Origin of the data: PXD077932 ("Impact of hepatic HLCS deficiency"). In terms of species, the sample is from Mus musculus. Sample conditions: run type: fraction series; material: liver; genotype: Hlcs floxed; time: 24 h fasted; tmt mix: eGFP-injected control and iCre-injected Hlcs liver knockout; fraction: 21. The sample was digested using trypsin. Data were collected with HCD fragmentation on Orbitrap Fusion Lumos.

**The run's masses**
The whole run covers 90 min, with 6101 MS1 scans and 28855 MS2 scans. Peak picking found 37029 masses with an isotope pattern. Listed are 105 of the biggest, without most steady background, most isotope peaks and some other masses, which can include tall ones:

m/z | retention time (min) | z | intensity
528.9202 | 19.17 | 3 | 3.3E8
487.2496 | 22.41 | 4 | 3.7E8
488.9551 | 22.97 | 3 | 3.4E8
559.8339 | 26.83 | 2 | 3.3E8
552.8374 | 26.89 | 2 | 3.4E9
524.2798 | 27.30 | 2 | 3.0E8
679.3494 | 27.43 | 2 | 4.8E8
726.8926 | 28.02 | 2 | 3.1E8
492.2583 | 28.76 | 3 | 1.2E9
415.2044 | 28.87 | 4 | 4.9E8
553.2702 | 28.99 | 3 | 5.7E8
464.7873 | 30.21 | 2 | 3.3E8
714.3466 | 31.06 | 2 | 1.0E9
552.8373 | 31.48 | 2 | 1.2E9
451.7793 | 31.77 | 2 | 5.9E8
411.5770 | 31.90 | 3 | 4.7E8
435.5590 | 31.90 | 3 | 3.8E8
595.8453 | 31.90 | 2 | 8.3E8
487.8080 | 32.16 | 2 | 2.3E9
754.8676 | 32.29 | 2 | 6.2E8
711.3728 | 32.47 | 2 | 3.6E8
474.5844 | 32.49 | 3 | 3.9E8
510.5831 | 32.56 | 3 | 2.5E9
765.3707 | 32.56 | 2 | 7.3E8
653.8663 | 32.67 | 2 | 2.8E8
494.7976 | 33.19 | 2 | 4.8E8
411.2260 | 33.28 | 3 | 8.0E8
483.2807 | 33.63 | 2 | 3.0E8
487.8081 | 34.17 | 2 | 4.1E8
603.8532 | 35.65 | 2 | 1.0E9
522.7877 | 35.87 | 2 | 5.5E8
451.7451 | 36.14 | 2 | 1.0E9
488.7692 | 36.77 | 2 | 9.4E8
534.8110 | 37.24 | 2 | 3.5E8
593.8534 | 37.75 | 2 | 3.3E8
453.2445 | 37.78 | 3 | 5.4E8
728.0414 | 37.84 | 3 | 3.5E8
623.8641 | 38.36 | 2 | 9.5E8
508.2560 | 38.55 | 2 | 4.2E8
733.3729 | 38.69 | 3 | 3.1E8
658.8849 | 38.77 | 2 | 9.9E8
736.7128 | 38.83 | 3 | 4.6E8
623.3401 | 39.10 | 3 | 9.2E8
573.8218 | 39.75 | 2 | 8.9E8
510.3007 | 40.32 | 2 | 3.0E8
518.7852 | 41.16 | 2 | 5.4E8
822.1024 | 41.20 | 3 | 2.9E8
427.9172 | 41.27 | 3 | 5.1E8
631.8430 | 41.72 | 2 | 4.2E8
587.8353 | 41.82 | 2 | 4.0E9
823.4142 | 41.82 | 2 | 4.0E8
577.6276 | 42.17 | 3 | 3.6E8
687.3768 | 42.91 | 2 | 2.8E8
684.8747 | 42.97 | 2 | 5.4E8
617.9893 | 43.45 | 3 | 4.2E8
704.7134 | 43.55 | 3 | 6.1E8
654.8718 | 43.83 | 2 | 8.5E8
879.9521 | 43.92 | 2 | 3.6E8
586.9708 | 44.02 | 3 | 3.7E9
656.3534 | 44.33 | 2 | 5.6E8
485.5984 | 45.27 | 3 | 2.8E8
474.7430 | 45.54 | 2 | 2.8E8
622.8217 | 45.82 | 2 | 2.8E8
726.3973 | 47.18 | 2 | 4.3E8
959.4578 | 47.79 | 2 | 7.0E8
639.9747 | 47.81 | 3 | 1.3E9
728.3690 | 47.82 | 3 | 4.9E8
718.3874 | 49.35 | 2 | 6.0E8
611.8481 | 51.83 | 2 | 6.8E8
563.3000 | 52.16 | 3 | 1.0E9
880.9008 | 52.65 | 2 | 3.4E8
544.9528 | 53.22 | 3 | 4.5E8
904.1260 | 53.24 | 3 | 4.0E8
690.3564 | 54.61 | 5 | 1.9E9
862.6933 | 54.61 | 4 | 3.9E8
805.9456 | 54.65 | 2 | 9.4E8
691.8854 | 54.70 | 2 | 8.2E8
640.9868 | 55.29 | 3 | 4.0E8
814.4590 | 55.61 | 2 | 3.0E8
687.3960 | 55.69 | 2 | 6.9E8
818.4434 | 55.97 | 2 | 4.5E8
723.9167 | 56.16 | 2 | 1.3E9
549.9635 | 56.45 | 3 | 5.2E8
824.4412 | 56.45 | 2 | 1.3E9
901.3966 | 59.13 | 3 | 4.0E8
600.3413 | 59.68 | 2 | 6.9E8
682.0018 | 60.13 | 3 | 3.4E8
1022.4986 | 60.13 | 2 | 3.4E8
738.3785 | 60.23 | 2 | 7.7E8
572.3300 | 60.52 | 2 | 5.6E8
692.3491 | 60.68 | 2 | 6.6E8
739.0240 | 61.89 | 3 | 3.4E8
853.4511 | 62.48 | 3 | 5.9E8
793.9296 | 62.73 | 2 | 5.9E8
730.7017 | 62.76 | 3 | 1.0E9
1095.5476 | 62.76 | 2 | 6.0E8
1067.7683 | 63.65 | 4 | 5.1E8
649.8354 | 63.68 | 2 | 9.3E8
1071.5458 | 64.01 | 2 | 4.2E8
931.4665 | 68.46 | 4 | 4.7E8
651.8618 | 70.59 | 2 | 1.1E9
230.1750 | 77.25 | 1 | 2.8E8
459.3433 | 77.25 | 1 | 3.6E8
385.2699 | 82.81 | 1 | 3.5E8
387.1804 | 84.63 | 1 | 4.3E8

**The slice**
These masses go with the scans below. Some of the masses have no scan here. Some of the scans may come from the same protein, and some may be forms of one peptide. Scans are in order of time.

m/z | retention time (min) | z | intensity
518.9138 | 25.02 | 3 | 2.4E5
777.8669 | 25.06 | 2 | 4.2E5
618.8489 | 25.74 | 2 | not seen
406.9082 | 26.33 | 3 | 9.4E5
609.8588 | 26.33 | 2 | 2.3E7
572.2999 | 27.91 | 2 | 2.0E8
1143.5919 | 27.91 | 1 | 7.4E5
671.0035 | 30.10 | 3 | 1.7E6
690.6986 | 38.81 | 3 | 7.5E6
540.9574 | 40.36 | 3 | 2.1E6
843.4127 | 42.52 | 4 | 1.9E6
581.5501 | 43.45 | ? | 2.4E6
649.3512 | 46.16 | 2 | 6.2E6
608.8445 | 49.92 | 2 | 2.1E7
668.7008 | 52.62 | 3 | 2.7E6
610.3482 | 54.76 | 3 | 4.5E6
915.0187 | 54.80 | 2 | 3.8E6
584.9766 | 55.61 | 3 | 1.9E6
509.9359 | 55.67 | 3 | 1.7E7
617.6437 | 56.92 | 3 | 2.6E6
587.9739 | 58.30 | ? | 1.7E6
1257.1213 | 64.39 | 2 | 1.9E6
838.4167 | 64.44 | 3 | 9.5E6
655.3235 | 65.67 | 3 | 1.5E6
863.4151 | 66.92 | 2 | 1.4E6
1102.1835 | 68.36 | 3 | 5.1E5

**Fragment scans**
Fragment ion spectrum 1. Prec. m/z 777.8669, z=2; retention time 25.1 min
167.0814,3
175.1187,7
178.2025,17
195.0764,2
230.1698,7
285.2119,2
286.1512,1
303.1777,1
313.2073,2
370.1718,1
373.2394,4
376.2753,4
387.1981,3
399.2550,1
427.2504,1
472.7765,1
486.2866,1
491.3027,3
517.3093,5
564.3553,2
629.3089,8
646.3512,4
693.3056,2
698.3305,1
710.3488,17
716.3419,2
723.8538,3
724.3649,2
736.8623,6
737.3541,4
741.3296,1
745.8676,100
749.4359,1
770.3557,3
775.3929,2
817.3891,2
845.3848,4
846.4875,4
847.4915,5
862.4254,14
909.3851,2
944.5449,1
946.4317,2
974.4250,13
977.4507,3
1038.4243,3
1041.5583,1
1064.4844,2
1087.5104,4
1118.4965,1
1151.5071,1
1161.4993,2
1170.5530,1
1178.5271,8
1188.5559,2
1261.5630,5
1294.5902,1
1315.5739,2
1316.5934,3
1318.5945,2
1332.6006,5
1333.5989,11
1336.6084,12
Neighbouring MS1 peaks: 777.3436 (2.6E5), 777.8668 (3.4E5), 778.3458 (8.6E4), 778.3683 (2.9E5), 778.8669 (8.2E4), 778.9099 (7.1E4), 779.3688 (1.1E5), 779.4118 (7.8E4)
Peak assignments: y1 +R 175.1187, y2 +Q 303.1777, y4 +LT 517.3093, y5 +E 646.3512, y6 +E 775.3929, y7 +S 862.4254, y8 +D 977.4507, y9 +S 1064.4844, y10 +N 1178.5271, b4 693.3056, b6 +SE 909.3851, b7 +E 1038.4243, b8 +L 1151.5071, y2-17 286.1512, y3-17 387.1981, y10-17 1161.4993, b2-64 427.2504, b4-64 629.3089, b5-64 716.3419, b6-64 845.3848, b7-64 974.4250, b8-64 1087.5104, b9-64 1188.5559, prec-64^2 745.8676, intact tag 230.1698
Proposed peptides:
- [TMT6plex]-M[Oxidation]NSDSEELTQR, 99%

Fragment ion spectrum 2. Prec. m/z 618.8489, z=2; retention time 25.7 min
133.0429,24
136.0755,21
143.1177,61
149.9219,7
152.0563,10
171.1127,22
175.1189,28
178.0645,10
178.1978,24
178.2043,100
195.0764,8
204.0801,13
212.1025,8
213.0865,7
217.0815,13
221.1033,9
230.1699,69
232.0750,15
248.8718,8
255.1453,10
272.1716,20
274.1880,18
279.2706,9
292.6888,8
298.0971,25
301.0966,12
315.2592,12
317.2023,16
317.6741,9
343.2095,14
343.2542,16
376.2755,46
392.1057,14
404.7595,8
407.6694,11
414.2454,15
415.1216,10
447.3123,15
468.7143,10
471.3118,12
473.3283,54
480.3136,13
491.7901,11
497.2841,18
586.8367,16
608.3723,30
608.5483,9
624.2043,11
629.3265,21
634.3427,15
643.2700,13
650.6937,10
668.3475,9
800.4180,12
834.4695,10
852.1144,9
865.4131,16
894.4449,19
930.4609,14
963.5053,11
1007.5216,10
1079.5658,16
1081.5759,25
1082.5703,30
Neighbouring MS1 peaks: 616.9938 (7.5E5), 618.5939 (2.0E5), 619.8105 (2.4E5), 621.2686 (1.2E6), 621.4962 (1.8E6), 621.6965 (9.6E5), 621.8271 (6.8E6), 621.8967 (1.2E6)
Peak assignments: y1 +R 175.1189, y2 +V 274.1880, y5 +PEE 629.3265, y7 +HQ 894.4449, b1 +[TMT6plex]-L 343.2542, b2 +H 480.3136, b3 +Q 608.3723, b5 +PE 834.4695, b6 +E 963.5053, a1 315.2592, intact tag 230.1699
Proposed peptides:
- [TMT6plex]-LHQPEEVR, 98%

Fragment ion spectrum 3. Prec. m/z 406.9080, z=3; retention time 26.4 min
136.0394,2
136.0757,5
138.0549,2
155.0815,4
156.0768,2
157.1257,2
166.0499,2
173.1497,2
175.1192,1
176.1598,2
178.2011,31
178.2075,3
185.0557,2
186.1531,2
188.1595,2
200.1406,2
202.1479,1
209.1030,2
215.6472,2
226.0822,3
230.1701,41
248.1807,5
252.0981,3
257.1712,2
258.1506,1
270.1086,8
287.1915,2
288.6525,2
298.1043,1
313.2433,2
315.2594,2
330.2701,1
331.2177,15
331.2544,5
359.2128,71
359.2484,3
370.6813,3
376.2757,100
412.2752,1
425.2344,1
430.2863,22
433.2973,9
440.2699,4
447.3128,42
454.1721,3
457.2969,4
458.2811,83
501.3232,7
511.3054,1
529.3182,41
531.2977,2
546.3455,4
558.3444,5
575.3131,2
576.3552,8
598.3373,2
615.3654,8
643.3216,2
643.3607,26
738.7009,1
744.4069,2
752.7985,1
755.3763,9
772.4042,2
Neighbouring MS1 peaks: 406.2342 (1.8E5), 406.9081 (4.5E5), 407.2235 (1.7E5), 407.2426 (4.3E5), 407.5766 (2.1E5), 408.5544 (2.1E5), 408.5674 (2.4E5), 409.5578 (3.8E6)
Peak assignments: y1 +K[TMT6plex] 376.2757, y2 +A 447.3128, y3 +E 576.3552, b1 +[TMT6plex]-E 359.2128, b2 +V 458.2811, b3 +A 529.3182, b4 +N 643.3607, b5 +E 772.4042, y1-17 359.2484, y2-17^2 215.6472, y3-18 558.3444, y5-17 744.4069, b2-18 440.2699, b3-18 511.3054, b5-17 755.3763, a1 331.2177, a2 430.2863, a3 501.3232, a4 615.3654, intact tag 230.1701
Proposed peptides:
- [TMT6plex]-EVANEAK[TMT6plex], 98%

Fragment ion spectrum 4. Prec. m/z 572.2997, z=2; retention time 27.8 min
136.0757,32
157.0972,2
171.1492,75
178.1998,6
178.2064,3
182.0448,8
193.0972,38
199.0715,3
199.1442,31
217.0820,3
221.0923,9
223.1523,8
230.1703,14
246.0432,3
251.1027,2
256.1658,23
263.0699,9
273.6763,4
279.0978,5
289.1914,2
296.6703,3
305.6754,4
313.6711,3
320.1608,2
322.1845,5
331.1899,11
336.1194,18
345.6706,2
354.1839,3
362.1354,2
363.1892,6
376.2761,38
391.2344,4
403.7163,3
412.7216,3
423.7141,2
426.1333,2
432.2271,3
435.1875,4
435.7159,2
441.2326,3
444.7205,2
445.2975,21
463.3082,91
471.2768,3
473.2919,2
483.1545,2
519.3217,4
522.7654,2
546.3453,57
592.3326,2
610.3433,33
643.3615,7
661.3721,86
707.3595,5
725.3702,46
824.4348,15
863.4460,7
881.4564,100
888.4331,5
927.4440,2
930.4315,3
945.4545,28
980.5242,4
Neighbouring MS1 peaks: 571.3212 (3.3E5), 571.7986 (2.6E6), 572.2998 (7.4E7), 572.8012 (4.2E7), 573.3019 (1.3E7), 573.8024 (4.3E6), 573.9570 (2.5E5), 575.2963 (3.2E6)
Peak assignments: y1 +K[TMT6plex] 376.2761, y2 +S 463.3082, y3 +M[Oxidation] 610.3433, y4 +D 725.3702, y4^2 363.1892, y5 +Y 888.4331, y5^2 444.7205, y6 +G 945.4545, y7^2 +V 522.7654, b2 +VV 199.1442, b3 +G 256.1658, y2-18 445.2975, y3-64 546.3453, y3-18 592.3326, y4-64 661.3721, y4-18 707.3595, y4-64^2 331.1899, y4-18^2 354.1839, y5-64 824.4348, y5-64^2 412.7216, y5-18^2 435.7159, y6-64 881.4564, y6-18 927.4440, y7-64 980.5242, a2 171.1492, int(VG) 157.0972, int(GY-28) 193.0972, int(GY) 221.0923, int(YD-28) 251.1027, int(DM[Oxidation]) 263.0699, int(YD) 279.0978, int(VGY) 320.1608, int(GYD) 336.1194, int(YDM[Oxidation]) 426.1333, int(VGYD) 435.1875, int(GYDM[Oxidation]) 483.1545, immonium Y 136.0757, intact tag 230.1703
Proposed peptides:
- VVGYDM[Oxidation]SK[TMT6plex], 99%

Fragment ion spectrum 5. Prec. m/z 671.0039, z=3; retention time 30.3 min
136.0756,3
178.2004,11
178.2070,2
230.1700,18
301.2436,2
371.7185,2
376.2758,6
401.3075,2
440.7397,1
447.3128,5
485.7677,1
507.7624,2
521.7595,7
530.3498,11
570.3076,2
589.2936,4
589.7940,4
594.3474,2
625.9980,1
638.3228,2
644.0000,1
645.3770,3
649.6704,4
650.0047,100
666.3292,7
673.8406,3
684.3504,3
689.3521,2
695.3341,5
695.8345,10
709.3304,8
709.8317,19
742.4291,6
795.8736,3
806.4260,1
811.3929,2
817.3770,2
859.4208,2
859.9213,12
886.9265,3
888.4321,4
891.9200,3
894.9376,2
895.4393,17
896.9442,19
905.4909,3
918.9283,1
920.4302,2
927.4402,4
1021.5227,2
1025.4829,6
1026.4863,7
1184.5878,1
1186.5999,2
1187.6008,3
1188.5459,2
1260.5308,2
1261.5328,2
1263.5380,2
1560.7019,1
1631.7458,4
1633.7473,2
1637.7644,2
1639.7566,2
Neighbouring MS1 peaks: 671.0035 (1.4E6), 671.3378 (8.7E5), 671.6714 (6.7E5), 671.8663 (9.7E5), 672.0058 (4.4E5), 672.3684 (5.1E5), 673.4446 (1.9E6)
Peak assignments: y1 +K[TMT6plex] 376.2758, y2 +A 447.3128, y3 +M[Oxidation] 594.3474, y5 +PD 806.4260, b4 570.3076, b5 +N 684.3504, b8^2 +SRD 521.7595, b11^2 +YPD 709.3304, y3-64 530.3498, y4-64 645.3770, y5-64 742.4291, y6-64 905.4909, b8-17 1025.4829, b9-17 1188.5459, prec-64^3 649.6704, immonium Y 136.0756, intact tag 230.1700, b8-17+i 1026.4863
Proposed peptides:
- [TMT6plex]-PGGENSRDYPDM[Oxidation]AK[TMT6plex], 90%

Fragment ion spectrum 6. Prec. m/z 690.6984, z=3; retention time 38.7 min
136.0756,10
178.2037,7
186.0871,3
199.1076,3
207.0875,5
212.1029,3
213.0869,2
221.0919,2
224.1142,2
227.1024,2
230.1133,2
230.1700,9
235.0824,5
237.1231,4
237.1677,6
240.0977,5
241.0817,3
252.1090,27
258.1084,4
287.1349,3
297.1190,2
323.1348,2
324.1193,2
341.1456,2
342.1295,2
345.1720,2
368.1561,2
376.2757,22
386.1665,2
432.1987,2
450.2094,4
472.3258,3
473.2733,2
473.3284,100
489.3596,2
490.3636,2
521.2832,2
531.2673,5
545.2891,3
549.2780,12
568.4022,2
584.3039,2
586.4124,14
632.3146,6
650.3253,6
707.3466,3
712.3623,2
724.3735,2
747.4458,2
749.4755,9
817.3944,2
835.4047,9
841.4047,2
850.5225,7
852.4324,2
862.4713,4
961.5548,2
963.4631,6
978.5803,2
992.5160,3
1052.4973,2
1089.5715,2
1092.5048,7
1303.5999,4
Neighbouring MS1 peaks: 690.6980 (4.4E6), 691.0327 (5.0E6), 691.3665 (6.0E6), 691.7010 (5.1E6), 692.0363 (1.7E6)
Peak assignments: y1 +K[TMT6plex] 376.2757, y2 +P 473.3284, y2^2 237.1677, y3 +L 586.4124, y4 +Y 749.4755, y5 +T 850.5225, y6 +Q 978.5803, b2 +HN 252.1090, b4 +PT 450.2094, b5 +V 549.2780, b6 +T 650.3253, b7 +G 707.3466, b8 +Q 835.4047, b9 +Q 963.4631, b10 +E 1092.5048, y3-18 568.4022, y6-17 961.5548, b2-17 235.0824, b4-18 432.1987, b5-18 531.2673, b6-18 632.3146, b7-18^2 345.1720, b8-18 817.3944, b12-18 1303.5999, a2 224.1142, a5 521.2832, int(GQ) 186.0871, int(PT) 199.1076, int(NP) 212.1029, int(QT) 230.1133, int(QE-18) 240.0977, int(QE) 258.1084, int(TGQ) 287.1349, int(QQE-18) 368.1561, int(QQE) 386.1665, int(PTVTGQ) 584.3039, immonium Y 136.0756, intact tag 230.1700
Proposed peptides:
- HNPTVTGQQEQTYLPK[TMT6plex], 99%

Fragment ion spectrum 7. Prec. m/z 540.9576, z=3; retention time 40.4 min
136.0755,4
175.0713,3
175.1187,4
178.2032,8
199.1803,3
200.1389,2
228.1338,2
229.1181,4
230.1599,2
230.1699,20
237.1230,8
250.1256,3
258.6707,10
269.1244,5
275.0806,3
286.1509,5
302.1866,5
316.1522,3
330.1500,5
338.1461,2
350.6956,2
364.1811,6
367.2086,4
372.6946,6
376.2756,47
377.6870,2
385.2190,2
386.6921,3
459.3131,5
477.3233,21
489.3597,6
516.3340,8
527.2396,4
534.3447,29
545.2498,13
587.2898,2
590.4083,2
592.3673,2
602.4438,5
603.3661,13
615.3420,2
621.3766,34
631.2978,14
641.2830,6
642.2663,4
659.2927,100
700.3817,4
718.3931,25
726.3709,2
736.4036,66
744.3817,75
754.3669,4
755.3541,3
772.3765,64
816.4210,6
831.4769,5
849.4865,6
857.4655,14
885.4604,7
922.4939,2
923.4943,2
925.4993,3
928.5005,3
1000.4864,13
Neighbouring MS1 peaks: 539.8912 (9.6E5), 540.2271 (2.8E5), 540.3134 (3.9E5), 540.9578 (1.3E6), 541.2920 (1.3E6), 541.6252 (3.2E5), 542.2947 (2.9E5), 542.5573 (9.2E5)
Peak assignments: y1 +K[TMT6plex] 376.2756, y2 +T 477.3233, y3 +G 534.3447, y4 +S 621.3766, y5 +D 736.4036, y6 +I 849.4865, b2 +ER 286.1509, b3 +V 385.2190, b4 +C[Carbamidomethyl] 545.2498, b5 +N 659.2927, b5^2 330.1500, b6 +L 772.3765, b6^2 386.6921, b7 +I 885.4604, b8 +D 1000.4864, y2-18 459.3131, y2-18^2 230.1599, y3-18 516.3340, y3-18^2 258.6707, y4-18 603.3661, y4-18^2 302.1866, y5-18 718.3931, y6-18 831.4769, b2-17 269.1244, b3-18 367.2086, b4-18 527.2396, b5-18 641.2830, b5-17 642.2663, b6-18 754.3669, b6-17 755.3541, b6-18^2 377.6870, a5 631.2978, a6 744.3817, a7 857.4655, int(NL-28) 200.1389, int(NL) 228.1338, int(ID) 229.1181, int(C[Carbamidomethyl]N) 275.0806, int(IDS) 316.1522, intact tag 230.1699
Proposed peptides:
- ERVC[Carbamidomethyl]NLIDSGTK[TMT6plex], 99%

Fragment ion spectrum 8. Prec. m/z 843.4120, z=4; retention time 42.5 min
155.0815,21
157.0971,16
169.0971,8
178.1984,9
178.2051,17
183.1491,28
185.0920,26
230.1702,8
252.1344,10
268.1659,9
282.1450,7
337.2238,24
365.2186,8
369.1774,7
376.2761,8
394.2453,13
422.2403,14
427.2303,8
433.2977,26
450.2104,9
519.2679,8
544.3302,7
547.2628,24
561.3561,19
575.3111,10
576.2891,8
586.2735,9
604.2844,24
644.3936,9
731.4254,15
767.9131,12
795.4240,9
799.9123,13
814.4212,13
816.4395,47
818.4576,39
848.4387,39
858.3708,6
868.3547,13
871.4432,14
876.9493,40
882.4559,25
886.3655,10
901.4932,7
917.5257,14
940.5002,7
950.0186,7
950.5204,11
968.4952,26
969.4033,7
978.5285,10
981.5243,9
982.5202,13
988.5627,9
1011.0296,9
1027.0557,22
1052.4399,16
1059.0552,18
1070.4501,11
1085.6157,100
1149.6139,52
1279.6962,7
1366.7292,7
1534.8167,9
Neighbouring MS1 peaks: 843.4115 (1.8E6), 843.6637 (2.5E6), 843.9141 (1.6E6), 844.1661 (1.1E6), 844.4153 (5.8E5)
Peak assignments: y1 +K[TMT6plex] 376.2761, y2 +G 433.2977, y3 +Q 561.3561, y5 +SM[Oxidation] 795.4240, y6 +S 882.4559, y7 +V 981.5243, y9 +PA 1149.6139, y9^2 575.3111, y14^2 799.9123, y15^2 +P 848.4387, y16^2 +G 876.9493, y20^2 1059.0552, b2 +[Acetyl]-AA 185.0920, b3 +P 282.1450, b4 +S 369.1774, y3-17 544.3302, y4-64 644.3936, y5-64 731.4254, y6-64 818.4576, y7-64 917.5257, y8-64 988.5627, y9-64 1085.6157, y11-64 1279.6962, y12-64 1366.7292, y14-64 1534.8167, y14-64^2 767.9131, y15-64^2 816.4395, y20-64^2 1027.0557, a2 157.0971, int(PGP) 252.1344, int(GPI) 268.1659, int(PGPI) 365.2186, int(PGPIG) 422.2403, int(PASGH) 450.2104, int(PPASGH) 547.2628, intact tag 230.1702
Proposed peptides:
- [Acetyl]-AAPSPSGGGGSGGGGGTPGPIGPPASGHPAVSSM[Oxidation]QGK[TMT6plex], 90%

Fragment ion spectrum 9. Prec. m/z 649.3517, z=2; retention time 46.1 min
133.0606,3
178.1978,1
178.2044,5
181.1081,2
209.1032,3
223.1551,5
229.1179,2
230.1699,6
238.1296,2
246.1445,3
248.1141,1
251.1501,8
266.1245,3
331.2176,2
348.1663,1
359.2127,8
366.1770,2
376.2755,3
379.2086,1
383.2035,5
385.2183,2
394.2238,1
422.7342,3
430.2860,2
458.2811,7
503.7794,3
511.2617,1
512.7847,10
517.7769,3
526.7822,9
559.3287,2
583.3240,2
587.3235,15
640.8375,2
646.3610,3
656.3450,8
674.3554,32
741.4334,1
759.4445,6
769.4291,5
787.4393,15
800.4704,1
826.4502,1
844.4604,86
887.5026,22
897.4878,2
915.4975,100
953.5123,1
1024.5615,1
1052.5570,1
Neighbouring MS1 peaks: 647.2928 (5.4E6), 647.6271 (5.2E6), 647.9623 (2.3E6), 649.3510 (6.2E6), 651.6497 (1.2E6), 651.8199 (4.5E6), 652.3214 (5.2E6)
Peak assignments: y1 +N 133.0606, y2 +L 246.1445, y3 +H 383.2035, y5 +GA 511.2617, b1 +[TMT6plex]-E 359.2127, b2 +V 458.2811, b3 +E 587.3235, b4 +S 674.3554, b5 +I 787.4393, b6 +G 844.4604, b7 +A 915.4975, b8 +H 1052.5570, b8^2 526.7822, b9^2 +L 583.3240, y2-17 229.1179, y3-17 366.1770, b4-18 656.3450, b5-18 769.4291, b6-18 826.4502, b7-18 897.4878, b8-18^2 517.7769, a1 331.2176, a2 430.2860, a3 559.3287, a4 646.3610, a5 759.4445, a7 887.5026, a8 1024.5615, prec-17^2 640.8375, int(AH-28) 181.1081, int(AH) 209.1032, int(HL-28) 223.1551, int(HL) 251.1501, int(GAH) 266.1245, int(IGAH) 379.2086, intact tag 230.1699
Proposed peptides:
- [TMT6plex]-EVESIGAHLN, 99%

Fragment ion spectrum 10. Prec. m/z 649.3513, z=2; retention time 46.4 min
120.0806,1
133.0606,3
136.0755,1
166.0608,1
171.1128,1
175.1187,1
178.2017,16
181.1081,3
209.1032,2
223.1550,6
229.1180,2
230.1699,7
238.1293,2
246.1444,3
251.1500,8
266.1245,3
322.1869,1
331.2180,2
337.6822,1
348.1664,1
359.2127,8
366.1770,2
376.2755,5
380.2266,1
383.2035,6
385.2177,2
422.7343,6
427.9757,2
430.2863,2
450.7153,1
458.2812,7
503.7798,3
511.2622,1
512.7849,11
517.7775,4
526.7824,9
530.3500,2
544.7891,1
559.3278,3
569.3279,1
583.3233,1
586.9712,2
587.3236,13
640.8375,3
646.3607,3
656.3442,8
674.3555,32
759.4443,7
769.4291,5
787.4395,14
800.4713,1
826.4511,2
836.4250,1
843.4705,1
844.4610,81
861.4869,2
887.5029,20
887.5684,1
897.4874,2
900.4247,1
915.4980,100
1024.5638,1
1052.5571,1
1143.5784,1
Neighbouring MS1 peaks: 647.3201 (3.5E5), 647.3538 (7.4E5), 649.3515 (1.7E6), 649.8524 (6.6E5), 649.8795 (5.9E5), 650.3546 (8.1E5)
The same precursor as scan 9 and at about the same time. Recurring here: that scan's b7, b8, b8^2, b9^2, y1, y2, y3 and y5.
Peak assignments: y1 +N 133.0606, y2 +L 246.1444, y3 +H 383.2035, y5 +GA 511.2622, b1 +[TMT6plex]-E 359.2127, b2 +V 458.2812, b3 +E 587.3236, b4 +S 674.3555, b5 +I 787.4395, b6 +G 844.4610, b7 +A 915.4980, b8 +H 1052.5571, b8^2 526.7824, b9^2 +L 583.3233, y2-17 229.1180, y3-17 366.1770, b4-18 656.3442, b5-18 769.4291, b6-18 826.4511, b7-18 897.4874, b8-18^2 517.7775, a1 331.2180, a2 430.2863, a3 559.3278, a4 646.3607, a5 759.4443, a7 887.5029, a8 1024.5638, prec-17^2 640.8375, int(IG) 171.1128, int(AH-28) 181.1081, int(AH) 209.1032, int(HL-28) 223.1550, int(HL) 251.1500, int(GAH) 266.1245, int(AHL) 322.1869, intact tag 230.1699
Proposed peptides:
- [TMT6plex]-EVESIGAHLN, 99%

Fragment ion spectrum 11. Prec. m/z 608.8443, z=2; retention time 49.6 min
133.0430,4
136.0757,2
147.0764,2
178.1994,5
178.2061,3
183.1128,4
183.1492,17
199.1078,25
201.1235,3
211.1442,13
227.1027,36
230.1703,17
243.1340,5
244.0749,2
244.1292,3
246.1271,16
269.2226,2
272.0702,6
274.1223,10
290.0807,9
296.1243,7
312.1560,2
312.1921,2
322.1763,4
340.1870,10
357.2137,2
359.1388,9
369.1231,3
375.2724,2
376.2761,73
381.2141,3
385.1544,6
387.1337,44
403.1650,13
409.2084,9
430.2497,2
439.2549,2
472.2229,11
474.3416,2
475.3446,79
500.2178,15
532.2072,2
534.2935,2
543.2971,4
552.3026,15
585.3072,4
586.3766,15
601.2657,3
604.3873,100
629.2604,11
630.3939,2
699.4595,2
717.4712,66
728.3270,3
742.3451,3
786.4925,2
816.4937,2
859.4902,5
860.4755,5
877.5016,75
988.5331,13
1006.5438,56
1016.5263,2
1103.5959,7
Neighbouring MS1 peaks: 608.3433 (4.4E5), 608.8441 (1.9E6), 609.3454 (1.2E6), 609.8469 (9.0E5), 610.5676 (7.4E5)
Peak assignments: y1 +K[TMT6plex] 376.2761, y2 +V 475.3446, y3 +E 604.3873, y4 +L 717.4712, y5 +C[Carbamidomethyl] 877.5016, y5^2 439.2549, y6 +E 1006.5438, y7 +P 1103.5959, y7^2 552.3026, b2 +LP 211.1442, b3 +E 340.1870, b4 +C[Carbamidomethyl] 500.2178, b6 +LE 742.3451, y3-18 586.3766, y4-18 699.4595, y5-18 859.4902, y5-17 860.4755, y5-18^2 430.2497, y6-18 988.5331, y7-18^2 543.2971, b3-18 322.1763, a2 183.1492, a3 312.1921, a4 472.2229, int(PE-28) 199.1078, int(PE) 227.1027, int(LE) 243.1340, int(C[Carbamidomethyl]L-28) 246.1271, int(EC[Carbamidomethyl]-18) 272.0702, int(C[Carbamidomethyl]L) 274.1223, int(EC[Carbamidomethyl]) 290.0807, int(PEC[Carbamidomethyl]-18) 369.1231, int(EC[Carbamidomethyl]L-18) 385.1544, int(PEC[Carbamidomethyl]) 387.1337, int(EC[Carbamidomethyl]L) 403.1650, int(EC[Carbamidomethyl]LE) 532.2072, int(PEC[Carbamidomethyl]LE) 629.2604, int(PEC[Carbamidomethyl]LEV) 728.3270, immonium C(cam) 133.0430, intact tag 230.1703
Proposed peptides:
- LPEC[Carbamidomethyl]LEVK[TMT6plex], 99%

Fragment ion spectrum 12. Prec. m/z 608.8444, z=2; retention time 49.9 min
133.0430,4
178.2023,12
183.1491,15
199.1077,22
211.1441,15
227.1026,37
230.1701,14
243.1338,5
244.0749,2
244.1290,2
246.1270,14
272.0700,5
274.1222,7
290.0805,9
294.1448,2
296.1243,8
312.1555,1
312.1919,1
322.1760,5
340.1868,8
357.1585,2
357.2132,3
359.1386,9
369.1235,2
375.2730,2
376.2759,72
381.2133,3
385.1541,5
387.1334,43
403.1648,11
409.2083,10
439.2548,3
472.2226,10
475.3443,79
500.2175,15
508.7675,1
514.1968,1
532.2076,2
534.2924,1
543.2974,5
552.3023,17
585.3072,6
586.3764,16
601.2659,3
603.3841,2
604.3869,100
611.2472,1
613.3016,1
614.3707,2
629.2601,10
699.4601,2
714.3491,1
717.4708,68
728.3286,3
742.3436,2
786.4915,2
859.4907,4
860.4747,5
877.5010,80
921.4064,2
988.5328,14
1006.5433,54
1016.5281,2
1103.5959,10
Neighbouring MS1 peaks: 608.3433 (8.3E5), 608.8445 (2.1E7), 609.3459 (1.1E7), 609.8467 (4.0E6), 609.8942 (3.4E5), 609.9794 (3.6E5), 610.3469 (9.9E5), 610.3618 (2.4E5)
Same precursor as scan 11 and at about the same time. The peaks in common include that scan's y2, y3, y4, y5, y5^2, y6, y7 and y7^2.
Peak assignments: y1 +K[TMT6plex] 376.2759, y2 +V 475.3443, y3 +E 604.3869, y4 +L 717.4708, y5 +C[Carbamidomethyl] 877.5010, y5^2 439.2548, y6 +E 1006.5433, y7 +P 1103.5959, y7^2 552.3023, b2 +LP 211.1441, b3 +E 340.1868, b4 +C[Carbamidomethyl] 500.2175, b5 +L 613.3016, b6 +E 742.3436, y3-18 586.3764, y4-18 699.4601, y5-18 859.4907, y5-17 860.4747, y6-18 988.5328, y7-18^2 543.2974, b3-18 322.1760, a2 183.1491, a3 312.1919, a4 472.2226, a5 585.3072, a6 714.3491, int(PE-28) 199.1077, int(PE) 227.1026, int(LE) 243.1338, int(C[Carbamidomethyl]L-28) 246.1270, int(EC[Carbamidomethyl]-18) 272.0700, int(C[Carbamidomethyl]L) 274.1222, int(EC[Carbamidomethyl]) 290.0805, int(PEC[Carbamidomethyl]-18) 369.1235, int(EC[Carbamidomethyl]L-18) 385.1541, int(PEC[Carbamidomethyl]) 387.1334, int(EC[Carbamidomethyl]L) 403.1648, int(EC[Carbamidomethyl]LE) 532.2076, int(PEC[Carbamidomethyl]LE) 629.2601, int(PEC[Carbamidomethyl]LEV) 728.3286, immonium C(cam) 133.0430, intact tag 230.1701
Proposed peptides:
- LPEC[Carbamidomethyl]LEVK[TMT6plex], 99%

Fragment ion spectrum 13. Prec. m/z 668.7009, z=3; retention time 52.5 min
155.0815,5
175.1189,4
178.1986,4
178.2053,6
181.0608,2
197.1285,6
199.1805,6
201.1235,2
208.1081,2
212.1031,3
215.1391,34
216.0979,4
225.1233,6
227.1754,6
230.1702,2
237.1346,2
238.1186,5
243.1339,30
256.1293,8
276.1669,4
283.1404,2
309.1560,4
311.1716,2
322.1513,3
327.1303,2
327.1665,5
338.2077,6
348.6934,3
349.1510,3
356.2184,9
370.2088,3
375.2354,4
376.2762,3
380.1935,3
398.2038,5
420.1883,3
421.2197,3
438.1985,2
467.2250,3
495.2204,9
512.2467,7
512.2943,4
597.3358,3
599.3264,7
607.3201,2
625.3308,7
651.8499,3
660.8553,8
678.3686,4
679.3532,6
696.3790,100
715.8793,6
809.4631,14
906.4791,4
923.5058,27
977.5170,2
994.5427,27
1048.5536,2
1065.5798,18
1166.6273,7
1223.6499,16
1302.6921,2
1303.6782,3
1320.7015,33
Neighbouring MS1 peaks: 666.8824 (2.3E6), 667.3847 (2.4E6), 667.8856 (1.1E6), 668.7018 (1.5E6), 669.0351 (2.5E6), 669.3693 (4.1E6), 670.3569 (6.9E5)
Peak assignments: y1 +R 175.1189, y2 +T 276.1669, y3 +V 375.2354, y4 +H 512.2943, y5 +S 599.3264, y6 +P 696.3790, y6^2 348.6934, y7 +I 809.4631, y8 +N 923.5058, y9 +A 994.5427, y10 +A 1065.5798, y11 +T 1166.6273, y12 +G 1223.6499, y13 +P 1320.7015, y13^2 660.8553, b2 +EL 243.1339, b3 +L 356.2184, y6-18 678.3686, y6-17 679.3532, y8-17 906.4791, y9-17 977.5170, y10-17 1048.5536, y13-18 1302.6921, y13-17 1303.6782, y13-18^2 651.8499, y14-18^2 715.8793, b2-18 225.1233, b3-18 338.2077, a2 215.1391, int(PG) 155.0815, int(LL-28) 199.1805, int(LS) 201.1235, int(SQ) 216.0979, int(LL) 227.1754, int(HV) 237.1346, int(PGT-18) 238.1186, int(PGT) 256.1293, int(QPG) 283.1404, int(PSH) 322.1513, int(PGTA) 327.1665, int(AANI) 370.2088, int(PGTAA) 398.2038, int(PSHV) 421.2197, int(PGTAAN) 512.2467
Proposed peptides:
- ELLLSQPGTAANIPSHVTR, 99%

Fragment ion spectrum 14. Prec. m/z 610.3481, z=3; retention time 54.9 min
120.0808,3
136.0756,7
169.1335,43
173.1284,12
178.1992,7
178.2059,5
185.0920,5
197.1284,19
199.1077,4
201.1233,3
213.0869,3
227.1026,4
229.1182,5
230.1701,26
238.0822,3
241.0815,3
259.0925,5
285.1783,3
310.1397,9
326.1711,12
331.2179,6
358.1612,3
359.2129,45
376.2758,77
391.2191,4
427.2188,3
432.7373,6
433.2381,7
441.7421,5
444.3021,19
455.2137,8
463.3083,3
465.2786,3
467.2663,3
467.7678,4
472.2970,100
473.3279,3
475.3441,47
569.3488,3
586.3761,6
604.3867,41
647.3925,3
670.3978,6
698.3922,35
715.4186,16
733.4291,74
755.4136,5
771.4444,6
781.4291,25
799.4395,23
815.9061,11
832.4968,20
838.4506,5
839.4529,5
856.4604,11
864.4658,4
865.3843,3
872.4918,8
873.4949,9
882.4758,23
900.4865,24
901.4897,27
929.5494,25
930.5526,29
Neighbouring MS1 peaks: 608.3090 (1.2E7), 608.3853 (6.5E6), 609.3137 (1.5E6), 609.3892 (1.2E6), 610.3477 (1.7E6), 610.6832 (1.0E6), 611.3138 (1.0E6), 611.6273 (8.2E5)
Peak assignments: y1 +K[TMT6plex] 376.2758, y2 +V 475.3441, y3 +E 604.3867, y4 +E 733.4291, y5 +V 832.4968, y6 +P 929.5494, y6^2 465.2786, b1 +[TMT6plex]-E 359.2129, b2 +I 472.2970, b3 +P 569.3488, b4 +E 698.3922, b5 +T 799.4395, b6 +T 900.4865, y3-18 586.3761, y4-18 715.4186, b5-18 781.4291, b6-18 882.4758, a1 331.2179, a2 444.3021, a4 670.3978, a5 771.4444, a6 872.4918, int(PV-28) 169.1335, int(PV) 197.1284, int(TP) 199.1077, int(VE-28) 201.1233, int(PE) 227.1026, int(VE) 229.1182, int(EE-18) 241.0815, int(EE) 259.0925, int(PVE) 326.1711, int(VEE) 358.1612, int(TPVE) 427.2188, int(PVEE) 455.2137, intact tag 230.1701, b6+i 901.4897, y6+i 930.5526
Proposed peptides:
- [TMT6plex]-EIPETTPVEEVK[TMT6plex], 99%

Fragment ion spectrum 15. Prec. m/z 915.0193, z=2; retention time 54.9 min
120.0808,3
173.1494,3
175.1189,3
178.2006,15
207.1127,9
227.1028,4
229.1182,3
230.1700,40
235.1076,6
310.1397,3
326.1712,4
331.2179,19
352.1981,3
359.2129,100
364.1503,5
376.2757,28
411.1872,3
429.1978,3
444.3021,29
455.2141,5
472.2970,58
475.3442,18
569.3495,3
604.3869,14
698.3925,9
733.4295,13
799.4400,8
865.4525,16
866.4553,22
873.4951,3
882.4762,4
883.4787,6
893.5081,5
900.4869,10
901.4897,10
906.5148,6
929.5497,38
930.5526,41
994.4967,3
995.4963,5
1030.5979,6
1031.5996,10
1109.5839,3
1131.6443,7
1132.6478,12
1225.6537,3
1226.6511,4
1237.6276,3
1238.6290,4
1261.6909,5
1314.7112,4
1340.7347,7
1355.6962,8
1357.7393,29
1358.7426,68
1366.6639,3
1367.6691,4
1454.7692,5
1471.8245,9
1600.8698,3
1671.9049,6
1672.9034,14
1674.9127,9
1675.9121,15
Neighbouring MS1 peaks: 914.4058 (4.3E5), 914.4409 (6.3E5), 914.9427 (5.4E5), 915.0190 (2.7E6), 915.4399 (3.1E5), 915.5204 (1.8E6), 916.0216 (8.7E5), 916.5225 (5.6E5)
Same neutral mass as scan 14, at another charge and at about the same time. The peaks in common include that scan's b4, b5, b6, y1, y2, y3, y4 and y6.
Peak assignments: y1 +K[TMT6plex] 376.2757, y2 +V 475.3442, y3 +E 604.3869, y4 +E 733.4295, y6 +PV 929.5497, y7 +T 1030.5979, y8 +T 1131.6443, y10 +PE 1357.7393, b1 +[TMT6plex]-E 359.2129, b2 +I 472.2970, b3 +P 569.3495, b4 +E 698.3925, b5 +T 799.4400, b6 +T 900.4869, b9 +PVE 1225.6537, b6-18 882.4762, a1 331.2179, a2 444.3021, int(PE) 227.1028, int(VE) 229.1182, int(PVE) 326.1712, int(PETT) 429.1978, int(PVEE) 455.2141, intact tag 230.1700, b6+i 901.4897, y6+i 930.5526, b9+i 1226.6511
Proposed peptides:
- [TMT6plex]-EIPETTPVEEVK[TMT6plex], 99%

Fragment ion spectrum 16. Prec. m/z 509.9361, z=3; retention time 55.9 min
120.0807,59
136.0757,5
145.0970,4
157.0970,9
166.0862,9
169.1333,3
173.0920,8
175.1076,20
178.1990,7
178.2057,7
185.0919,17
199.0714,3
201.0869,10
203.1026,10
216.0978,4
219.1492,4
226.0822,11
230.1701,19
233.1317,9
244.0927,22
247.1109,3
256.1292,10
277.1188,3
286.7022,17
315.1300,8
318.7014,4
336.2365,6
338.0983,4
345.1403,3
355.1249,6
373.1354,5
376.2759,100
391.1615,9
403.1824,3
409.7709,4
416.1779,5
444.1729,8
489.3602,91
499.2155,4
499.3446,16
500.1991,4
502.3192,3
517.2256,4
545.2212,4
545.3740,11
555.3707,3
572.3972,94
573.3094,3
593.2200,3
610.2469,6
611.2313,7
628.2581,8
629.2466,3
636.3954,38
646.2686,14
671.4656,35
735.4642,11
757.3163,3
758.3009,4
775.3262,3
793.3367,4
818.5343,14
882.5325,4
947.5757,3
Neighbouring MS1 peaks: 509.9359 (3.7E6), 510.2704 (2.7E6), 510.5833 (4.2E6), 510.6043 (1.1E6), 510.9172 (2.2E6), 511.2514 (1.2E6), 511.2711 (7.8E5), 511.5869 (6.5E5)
Peak assignments: y1 +K[TMT6plex] 376.2759, y2 +L 489.3602, y3 +M[Oxidation] 636.3954, y3^2 318.7014, y4 +V 735.4642, y5 +F 882.5325, b2 +TT 203.1026, b4 +AE 403.1824, b5 +N 517.2256, b6 +E 646.2686, b7 +F 793.3367, y3-64 572.3972, y3-64^2 286.7022, y4-64 671.4656, y5-64 818.5343, y6-64 947.5757, b2-18 185.0919, b3-18 256.1292, b5-18 499.2155, b5-17 500.1991, b6-18 628.2581, b6-17 629.2466, b7-18 775.3262, a2 175.1076, int(TA-28) 145.0970, int(TA) 173.0920, int(AE) 201.0869, int(EN-28) 216.0978, int(EN-18) 226.0822, int(EN) 244.0927, int(VM[Oxidation]) 247.1109, int(EF) 277.1188, int(AEN) 315.1300, int(ENE-18) 355.1249, int(ENE) 373.1354, int(NEF) 391.1615, int(TAEN) 416.1779, int(AENE) 444.1729, immonium F 120.0807, intact tag 230.1701
Proposed peptides:
- TTAENEFVM[Oxidation]LK[TMT6plex], 99%

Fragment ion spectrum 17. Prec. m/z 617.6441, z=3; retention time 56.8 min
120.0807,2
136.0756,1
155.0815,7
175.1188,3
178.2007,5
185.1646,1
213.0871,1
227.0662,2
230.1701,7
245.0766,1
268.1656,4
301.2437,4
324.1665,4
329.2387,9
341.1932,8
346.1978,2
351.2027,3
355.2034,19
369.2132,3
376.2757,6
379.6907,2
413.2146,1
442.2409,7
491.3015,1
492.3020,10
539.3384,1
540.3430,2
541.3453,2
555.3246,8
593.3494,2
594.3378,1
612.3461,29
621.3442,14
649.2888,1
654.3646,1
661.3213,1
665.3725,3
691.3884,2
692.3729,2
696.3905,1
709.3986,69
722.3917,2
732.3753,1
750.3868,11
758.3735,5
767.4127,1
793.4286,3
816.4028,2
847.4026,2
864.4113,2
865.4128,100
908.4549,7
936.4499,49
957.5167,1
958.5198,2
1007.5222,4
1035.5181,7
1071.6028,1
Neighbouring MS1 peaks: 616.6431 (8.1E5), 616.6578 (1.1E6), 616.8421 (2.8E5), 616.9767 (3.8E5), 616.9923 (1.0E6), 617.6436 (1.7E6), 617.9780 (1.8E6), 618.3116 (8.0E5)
Peak assignments: y1 +R 175.1188, y7 816.4028, b1 +[TMT6plex]-V 329.2387, b2 +Y 492.3020, b3 +E 621.3442, b4 +E 750.3868, b5 +D 865.4128, b6 +A 936.4499, b7 +V 1035.5181, b4-18 732.3753, b5-18 847.4026, a1 301.2437, a3 593.3494, a4 722.3917, a6 908.4549, a7 1007.5222, int(ED-18) 227.0662, int(ED) 245.0766, int(GLTP) 369.2132, immonium Y 136.0756, intact tag 230.1701
Proposed peptides:
- [TMT6plex]-VYEEDAVP[Oxidation]GLTPC[Carbamidomethyl]R, 70%

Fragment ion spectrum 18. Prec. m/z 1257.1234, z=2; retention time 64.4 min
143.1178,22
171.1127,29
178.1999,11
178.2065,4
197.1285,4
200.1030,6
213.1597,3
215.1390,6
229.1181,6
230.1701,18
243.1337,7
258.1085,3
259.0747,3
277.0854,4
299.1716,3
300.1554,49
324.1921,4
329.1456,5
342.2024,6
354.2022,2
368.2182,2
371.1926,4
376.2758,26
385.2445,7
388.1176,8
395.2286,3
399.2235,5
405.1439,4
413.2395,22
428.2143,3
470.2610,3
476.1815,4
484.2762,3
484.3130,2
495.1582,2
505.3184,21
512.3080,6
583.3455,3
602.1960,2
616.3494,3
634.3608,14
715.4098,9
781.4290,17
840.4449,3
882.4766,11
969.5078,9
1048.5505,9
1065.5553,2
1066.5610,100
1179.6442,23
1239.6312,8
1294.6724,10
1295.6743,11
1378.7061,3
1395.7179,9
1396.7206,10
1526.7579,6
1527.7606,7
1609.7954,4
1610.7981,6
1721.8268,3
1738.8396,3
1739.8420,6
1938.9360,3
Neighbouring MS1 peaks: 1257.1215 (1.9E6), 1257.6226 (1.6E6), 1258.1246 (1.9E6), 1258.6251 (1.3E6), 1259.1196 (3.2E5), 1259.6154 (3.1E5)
Peak assignments: y1 +K[TMT6plex] 376.2758, y2 +E 505.3184, y3 +E 634.3608, y4 +F 781.4290, y5 +T 882.4766, y6 +S 969.5078, y7 +P 1066.5610, y8 +L 1179.6442, y9 +D 1294.6724, y10 +T 1395.7179, y11 +M 1526.7579, b2 +AV 171.1127, b3 +E 300.1554, b4 +I 413.2395, b5 +V 512.3080, b6 +A 583.3455, b8 +QE 840.4449, y3-18 616.3494, y7-18 1048.5505, y12-64 1609.7954, y13-64 1738.8396, b4-18 395.2286, a2 143.1178, a4 385.2445, a5 484.3130, int(AQ) 200.1030, int(IV) 213.1597, int(EI-28) 215.1390, int(VE) 229.1181, int(EI) 243.1337, int(QE) 258.1085, int(EM[Oxidation]-18) 259.0747, int(EM[Oxidation]) 277.0854, int(VAQ) 299.1716, int(VEI-18) 324.1921, int(AQE) 329.1456, int(VEI) 342.2024, int(LPST) 399.2235, int(QEM[Oxidation]) 405.1439, int(VAQE) 428.2143, int(AQEM[Oxidation]) 476.1815, int(M[Oxidation]MTD) 495.1582, intact tag 230.1701, y9+i 1295.6743, y10+i 1396.7206, y11+i 1527.7606, y12-64+i 1610.7981, y13-64+i 1739.8420
Proposed peptides:
- AVEIVAQEM[Oxidation]MTDLPSTFEEK[TMT6plex], 95%

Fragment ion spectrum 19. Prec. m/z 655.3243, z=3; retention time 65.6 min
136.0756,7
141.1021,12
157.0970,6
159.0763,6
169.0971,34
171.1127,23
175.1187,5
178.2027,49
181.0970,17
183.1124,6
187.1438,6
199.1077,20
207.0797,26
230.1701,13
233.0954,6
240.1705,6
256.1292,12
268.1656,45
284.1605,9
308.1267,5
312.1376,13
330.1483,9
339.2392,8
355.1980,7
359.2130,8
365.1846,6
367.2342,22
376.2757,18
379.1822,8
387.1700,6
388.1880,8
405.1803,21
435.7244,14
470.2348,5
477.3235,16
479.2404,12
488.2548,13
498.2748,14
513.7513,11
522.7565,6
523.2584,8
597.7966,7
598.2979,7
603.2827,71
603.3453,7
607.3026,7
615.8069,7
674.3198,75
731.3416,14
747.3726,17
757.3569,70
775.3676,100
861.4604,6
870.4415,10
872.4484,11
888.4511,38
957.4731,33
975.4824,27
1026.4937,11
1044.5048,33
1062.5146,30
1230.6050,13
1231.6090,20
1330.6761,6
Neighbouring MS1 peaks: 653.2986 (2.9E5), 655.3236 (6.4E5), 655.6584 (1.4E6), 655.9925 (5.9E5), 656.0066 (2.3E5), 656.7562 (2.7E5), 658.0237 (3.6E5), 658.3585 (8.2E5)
Peak assignments: y2 +MG 207.0797, y3 +T 308.1267, y4 +P 405.1803, b1 +[TMT6plex]-E 359.2130, b2 +E 488.2548, b3 +D 603.2827, b4 +A 674.3198, b5 +T 775.3676, b6 +L 888.4511, b7 +S 975.4824, b8 +S 1062.5146, b10 +PA 1230.6050, y4-18 387.1700, b5-18 757.3569, b6-18 870.4415, b7-18 957.4731, b8-18 1044.5048, a5 747.3726, int(PA-28) 141.1021, int(PA) 169.0971, int(AV) 171.1127, int(PT-18) 181.0970, int(PT) 199.1077, int(TM) 233.0954, int(SPA) 256.1292, int(PAV) 268.1656, int(MPT-18) 312.1376, int(MPT) 330.1483, int(SPAV) 355.1980, int(PAVV) 367.2342, int(PAVVM) 498.2748, intact tag 230.1701, b10+i 1231.6090
Proposed peptides:
- [TMT6plex]-EEDATLSSPAVVMPTMG, 99%

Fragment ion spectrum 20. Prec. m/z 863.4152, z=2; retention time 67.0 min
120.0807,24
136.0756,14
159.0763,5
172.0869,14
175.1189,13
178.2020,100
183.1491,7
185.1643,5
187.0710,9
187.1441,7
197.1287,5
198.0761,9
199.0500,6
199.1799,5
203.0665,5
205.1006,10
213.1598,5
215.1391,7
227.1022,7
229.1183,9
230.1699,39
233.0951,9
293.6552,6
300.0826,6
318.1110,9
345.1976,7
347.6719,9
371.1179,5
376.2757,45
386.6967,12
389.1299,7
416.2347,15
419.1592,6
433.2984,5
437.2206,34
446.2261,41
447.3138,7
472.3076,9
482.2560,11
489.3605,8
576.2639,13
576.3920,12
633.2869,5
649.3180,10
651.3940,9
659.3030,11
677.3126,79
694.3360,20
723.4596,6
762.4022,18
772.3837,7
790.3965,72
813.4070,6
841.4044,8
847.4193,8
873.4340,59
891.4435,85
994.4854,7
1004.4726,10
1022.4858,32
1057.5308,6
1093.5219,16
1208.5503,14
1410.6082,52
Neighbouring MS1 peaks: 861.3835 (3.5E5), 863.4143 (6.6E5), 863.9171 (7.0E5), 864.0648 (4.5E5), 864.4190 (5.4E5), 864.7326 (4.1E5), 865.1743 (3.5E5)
Peak assignments: b2 +[TMT6plex]-AD 416.2347, b3 +C[Carbamidomethyl] 576.2639, b4 +T 677.3126, b5 +I 790.3965, b6 +T 891.4435, b7 +M 1022.4858, b8 +A 1093.5219, b9 +D 1208.5503, b11 +SD 1410.6082, b4-18 659.3030, b5-18 772.3837, b6-18 873.4340, b7-18 1004.4726, a4 649.3180, a5 762.4022, a7 994.4854, int(AD-28) 159.0763, int(AD) 187.0710, int(TI-28) 187.1441, int(TI-18) 197.1287, int(DS) 203.0665, int(TM-28) 205.1006, int(TI) 215.1391, int(DL) 229.1183, int(TM) 233.0951, int(MAD) 318.1110, int(ADSD) 389.1299, int(TMAD) 419.1592, intact tag 230.1699
Proposed peptides:
- [TMT6plex]-ADC[Carbamidomethyl]TITMADSDLLA, 99%

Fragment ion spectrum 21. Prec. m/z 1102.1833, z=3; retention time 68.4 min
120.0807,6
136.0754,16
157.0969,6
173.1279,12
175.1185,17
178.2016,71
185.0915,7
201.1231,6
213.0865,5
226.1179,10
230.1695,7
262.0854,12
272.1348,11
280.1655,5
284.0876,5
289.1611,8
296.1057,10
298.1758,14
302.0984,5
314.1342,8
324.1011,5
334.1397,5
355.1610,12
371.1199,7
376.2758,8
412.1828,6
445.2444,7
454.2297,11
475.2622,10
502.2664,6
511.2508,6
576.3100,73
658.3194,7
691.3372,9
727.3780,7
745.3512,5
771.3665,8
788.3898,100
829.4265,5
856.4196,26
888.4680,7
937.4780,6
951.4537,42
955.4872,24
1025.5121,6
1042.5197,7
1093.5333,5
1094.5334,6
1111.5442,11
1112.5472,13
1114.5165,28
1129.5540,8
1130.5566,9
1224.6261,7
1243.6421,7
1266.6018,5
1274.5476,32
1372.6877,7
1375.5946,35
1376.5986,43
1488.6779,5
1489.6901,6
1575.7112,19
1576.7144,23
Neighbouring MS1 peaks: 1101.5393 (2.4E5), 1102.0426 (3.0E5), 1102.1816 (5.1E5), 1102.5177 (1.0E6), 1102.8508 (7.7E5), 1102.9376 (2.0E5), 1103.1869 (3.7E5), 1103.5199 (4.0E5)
Peak assignments: y1 +R 175.1185, y2 +N 289.1611, y4 +SV 475.2622, y5 +T 576.3100, y6 +D 691.3372, y7 +P 788.3898, y8 +Y 951.4537, y9 +Y 1114.5165, y10 +C[Carbamidomethyl] 1274.5476, y11 +T 1375.5946, y12 +I 1488.6779, y13 +S 1575.7112, b2 +SP 185.0915, b3 +I 298.1758, b4 +F 445.2444, b5 +G 502.2664, b7 +PQ 727.3780, b8 +E 856.4196, b9 +V 955.4872, b10 +S 1042.5197, b11 +S 1129.5540, y2-17 272.1348, y7-17 771.3665, b3-18 280.1655, b9-18 937.4780, b11-18 1111.5442, b12-18 1224.6261, a2 157.0969, int(SI-28) 173.1279, int(SI) 201.1231, int(PD) 213.0865, int(PQ) 226.1179, int(TC[Carbamidomethyl]) 262.0854, int(EGD-18) 284.0876, int(C[Carbamidomethyl]Y-28) 296.1057, int(EGD) 302.0984, int(PDT) 314.1342, int(C[Carbamidomethyl]Y) 324.1011, int(PQE) 355.1610, int(GPQE) 412.1828, int(PQEV) 454.2297, immonium F 120.0807, immonium Y 136.0754, b11-18+i 1112.5472, b11+i 1130.5566, y11+i 1376.5986, y12+i 1489.6901, y13+i 1576.7144
Proposed peptides:
- SPIFGPQEVSSIEGDSVSITC[Carbamidomethyl]YYPDTSVNR, 99%

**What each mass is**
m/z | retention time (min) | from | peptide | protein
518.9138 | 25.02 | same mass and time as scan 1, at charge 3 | [TMT6plex]-M[Oxidation]NSDSEELTQR | Utrn
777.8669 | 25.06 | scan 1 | [TMT6plex]-M[Oxidation]NSDSEELTQR | Utrn
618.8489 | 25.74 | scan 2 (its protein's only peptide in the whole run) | [TMT6plex]-LHQPEEVR | Entpd5 (rests on one peptide)
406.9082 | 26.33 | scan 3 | [TMT6plex]-EVANEAK[TMT6plex] | Pigr
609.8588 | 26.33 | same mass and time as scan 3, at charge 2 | [TMT6plex]-EVANEAK[TMT6plex] | Pigr
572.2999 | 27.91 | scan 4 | VVGYDM[Oxidation]SK[TMT6plex] | Scp2
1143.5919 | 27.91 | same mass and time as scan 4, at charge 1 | VVGYDM[Oxidation]SK[TMT6plex] | Scp2
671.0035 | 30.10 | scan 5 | [TMT6plex]-PGGENSRDYPDM[Oxidation]AK[TMT6plex] | Scp2
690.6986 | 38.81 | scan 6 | HNPTVTGQQEQTYLPK[TMT6plex] | Larp4
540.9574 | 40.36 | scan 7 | ERVC[Carbamidomethyl]NLIDSGTK[TMT6plex] | Aldh6a1
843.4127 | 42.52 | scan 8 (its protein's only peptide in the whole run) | [Acetyl]-AAPSPSGGGGSGGGGGTPGPIGPPASGHPAVSSM[Oxidation]QGK[TMT6plex] | Map2k4 (rests on one peptide)
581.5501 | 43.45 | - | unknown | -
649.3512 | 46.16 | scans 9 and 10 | [TMT6plex]-EVESIGAHLN | Uqcrc1
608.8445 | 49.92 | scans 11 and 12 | LPEC[Carbamidomethyl]LEVK[TMT6plex] | Apoh
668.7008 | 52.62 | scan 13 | ELLLSQPGTAANIPSHVTR | Snap47
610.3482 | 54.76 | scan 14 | [TMT6plex]-EIPETTPVEEVK[TMT6plex] | Larp4
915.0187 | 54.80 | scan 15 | [TMT6plex]-EIPETTPVEEVK[TMT6plex] | Larp4
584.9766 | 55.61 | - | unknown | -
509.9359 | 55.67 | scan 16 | TTAENEFVM[Oxidation]LK[TMT6plex] | Krt5 (or a close relative), a contaminant
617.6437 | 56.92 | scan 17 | [TMT6plex]-VYEEDAVP[Oxidation]GLTPC[Carbamidomethyl]R (uncertain) | Uqcrc1, if the peptide is right
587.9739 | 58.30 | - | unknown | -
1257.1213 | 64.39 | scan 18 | AVEIVAQEM[Oxidation]MTDLPSTFEEK[TMT6plex] | Scp2
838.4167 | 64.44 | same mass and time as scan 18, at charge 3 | AVEIVAQEM[Oxidation]MTDLPSTFEEK[TMT6plex] | Scp2
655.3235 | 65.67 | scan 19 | [TMT6plex]-EEDATLSSPAVVMPTMG | Aldh6a1
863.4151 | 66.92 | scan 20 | [TMT6plex]-ADC[Carbamidomethyl]TITMADSDLLA | Scp2
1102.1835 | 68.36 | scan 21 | SPIFGPQEVSSIEGDSVSITC[Carbamidomethyl]YYPDTSVNR | Pigr

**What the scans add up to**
- Scans 3 and 21: 2 peptides of Polymeric immunoglobulin receptor (Pigr, O70570). These scans cover residues 20-49 and 262-268 of its 771 residues.
- Scans 4, 5, 18 and 20: 4 peptides of Sterol carrier protein 2 (Scp2, P32020). These scans cover residues 27-40, 251-270, 275-282 and 493-506 of its 547 residues.
- Scans 6, 14 and 15: 2 peptides of La-related protein 4 (Larp4, Q8BWW4). These scans cover residues 201-212 and 408-423 of its 719 residues.
- Scans 7 and 19: 2 peptides of Methylmalonate-semialdehyde/malonate-semialdehyde dehydrogenase [acylating], mitochondrial (Aldh6a1, Q9EQ20). These scans cover residues 365-376 and 518-534 of its 535 residues.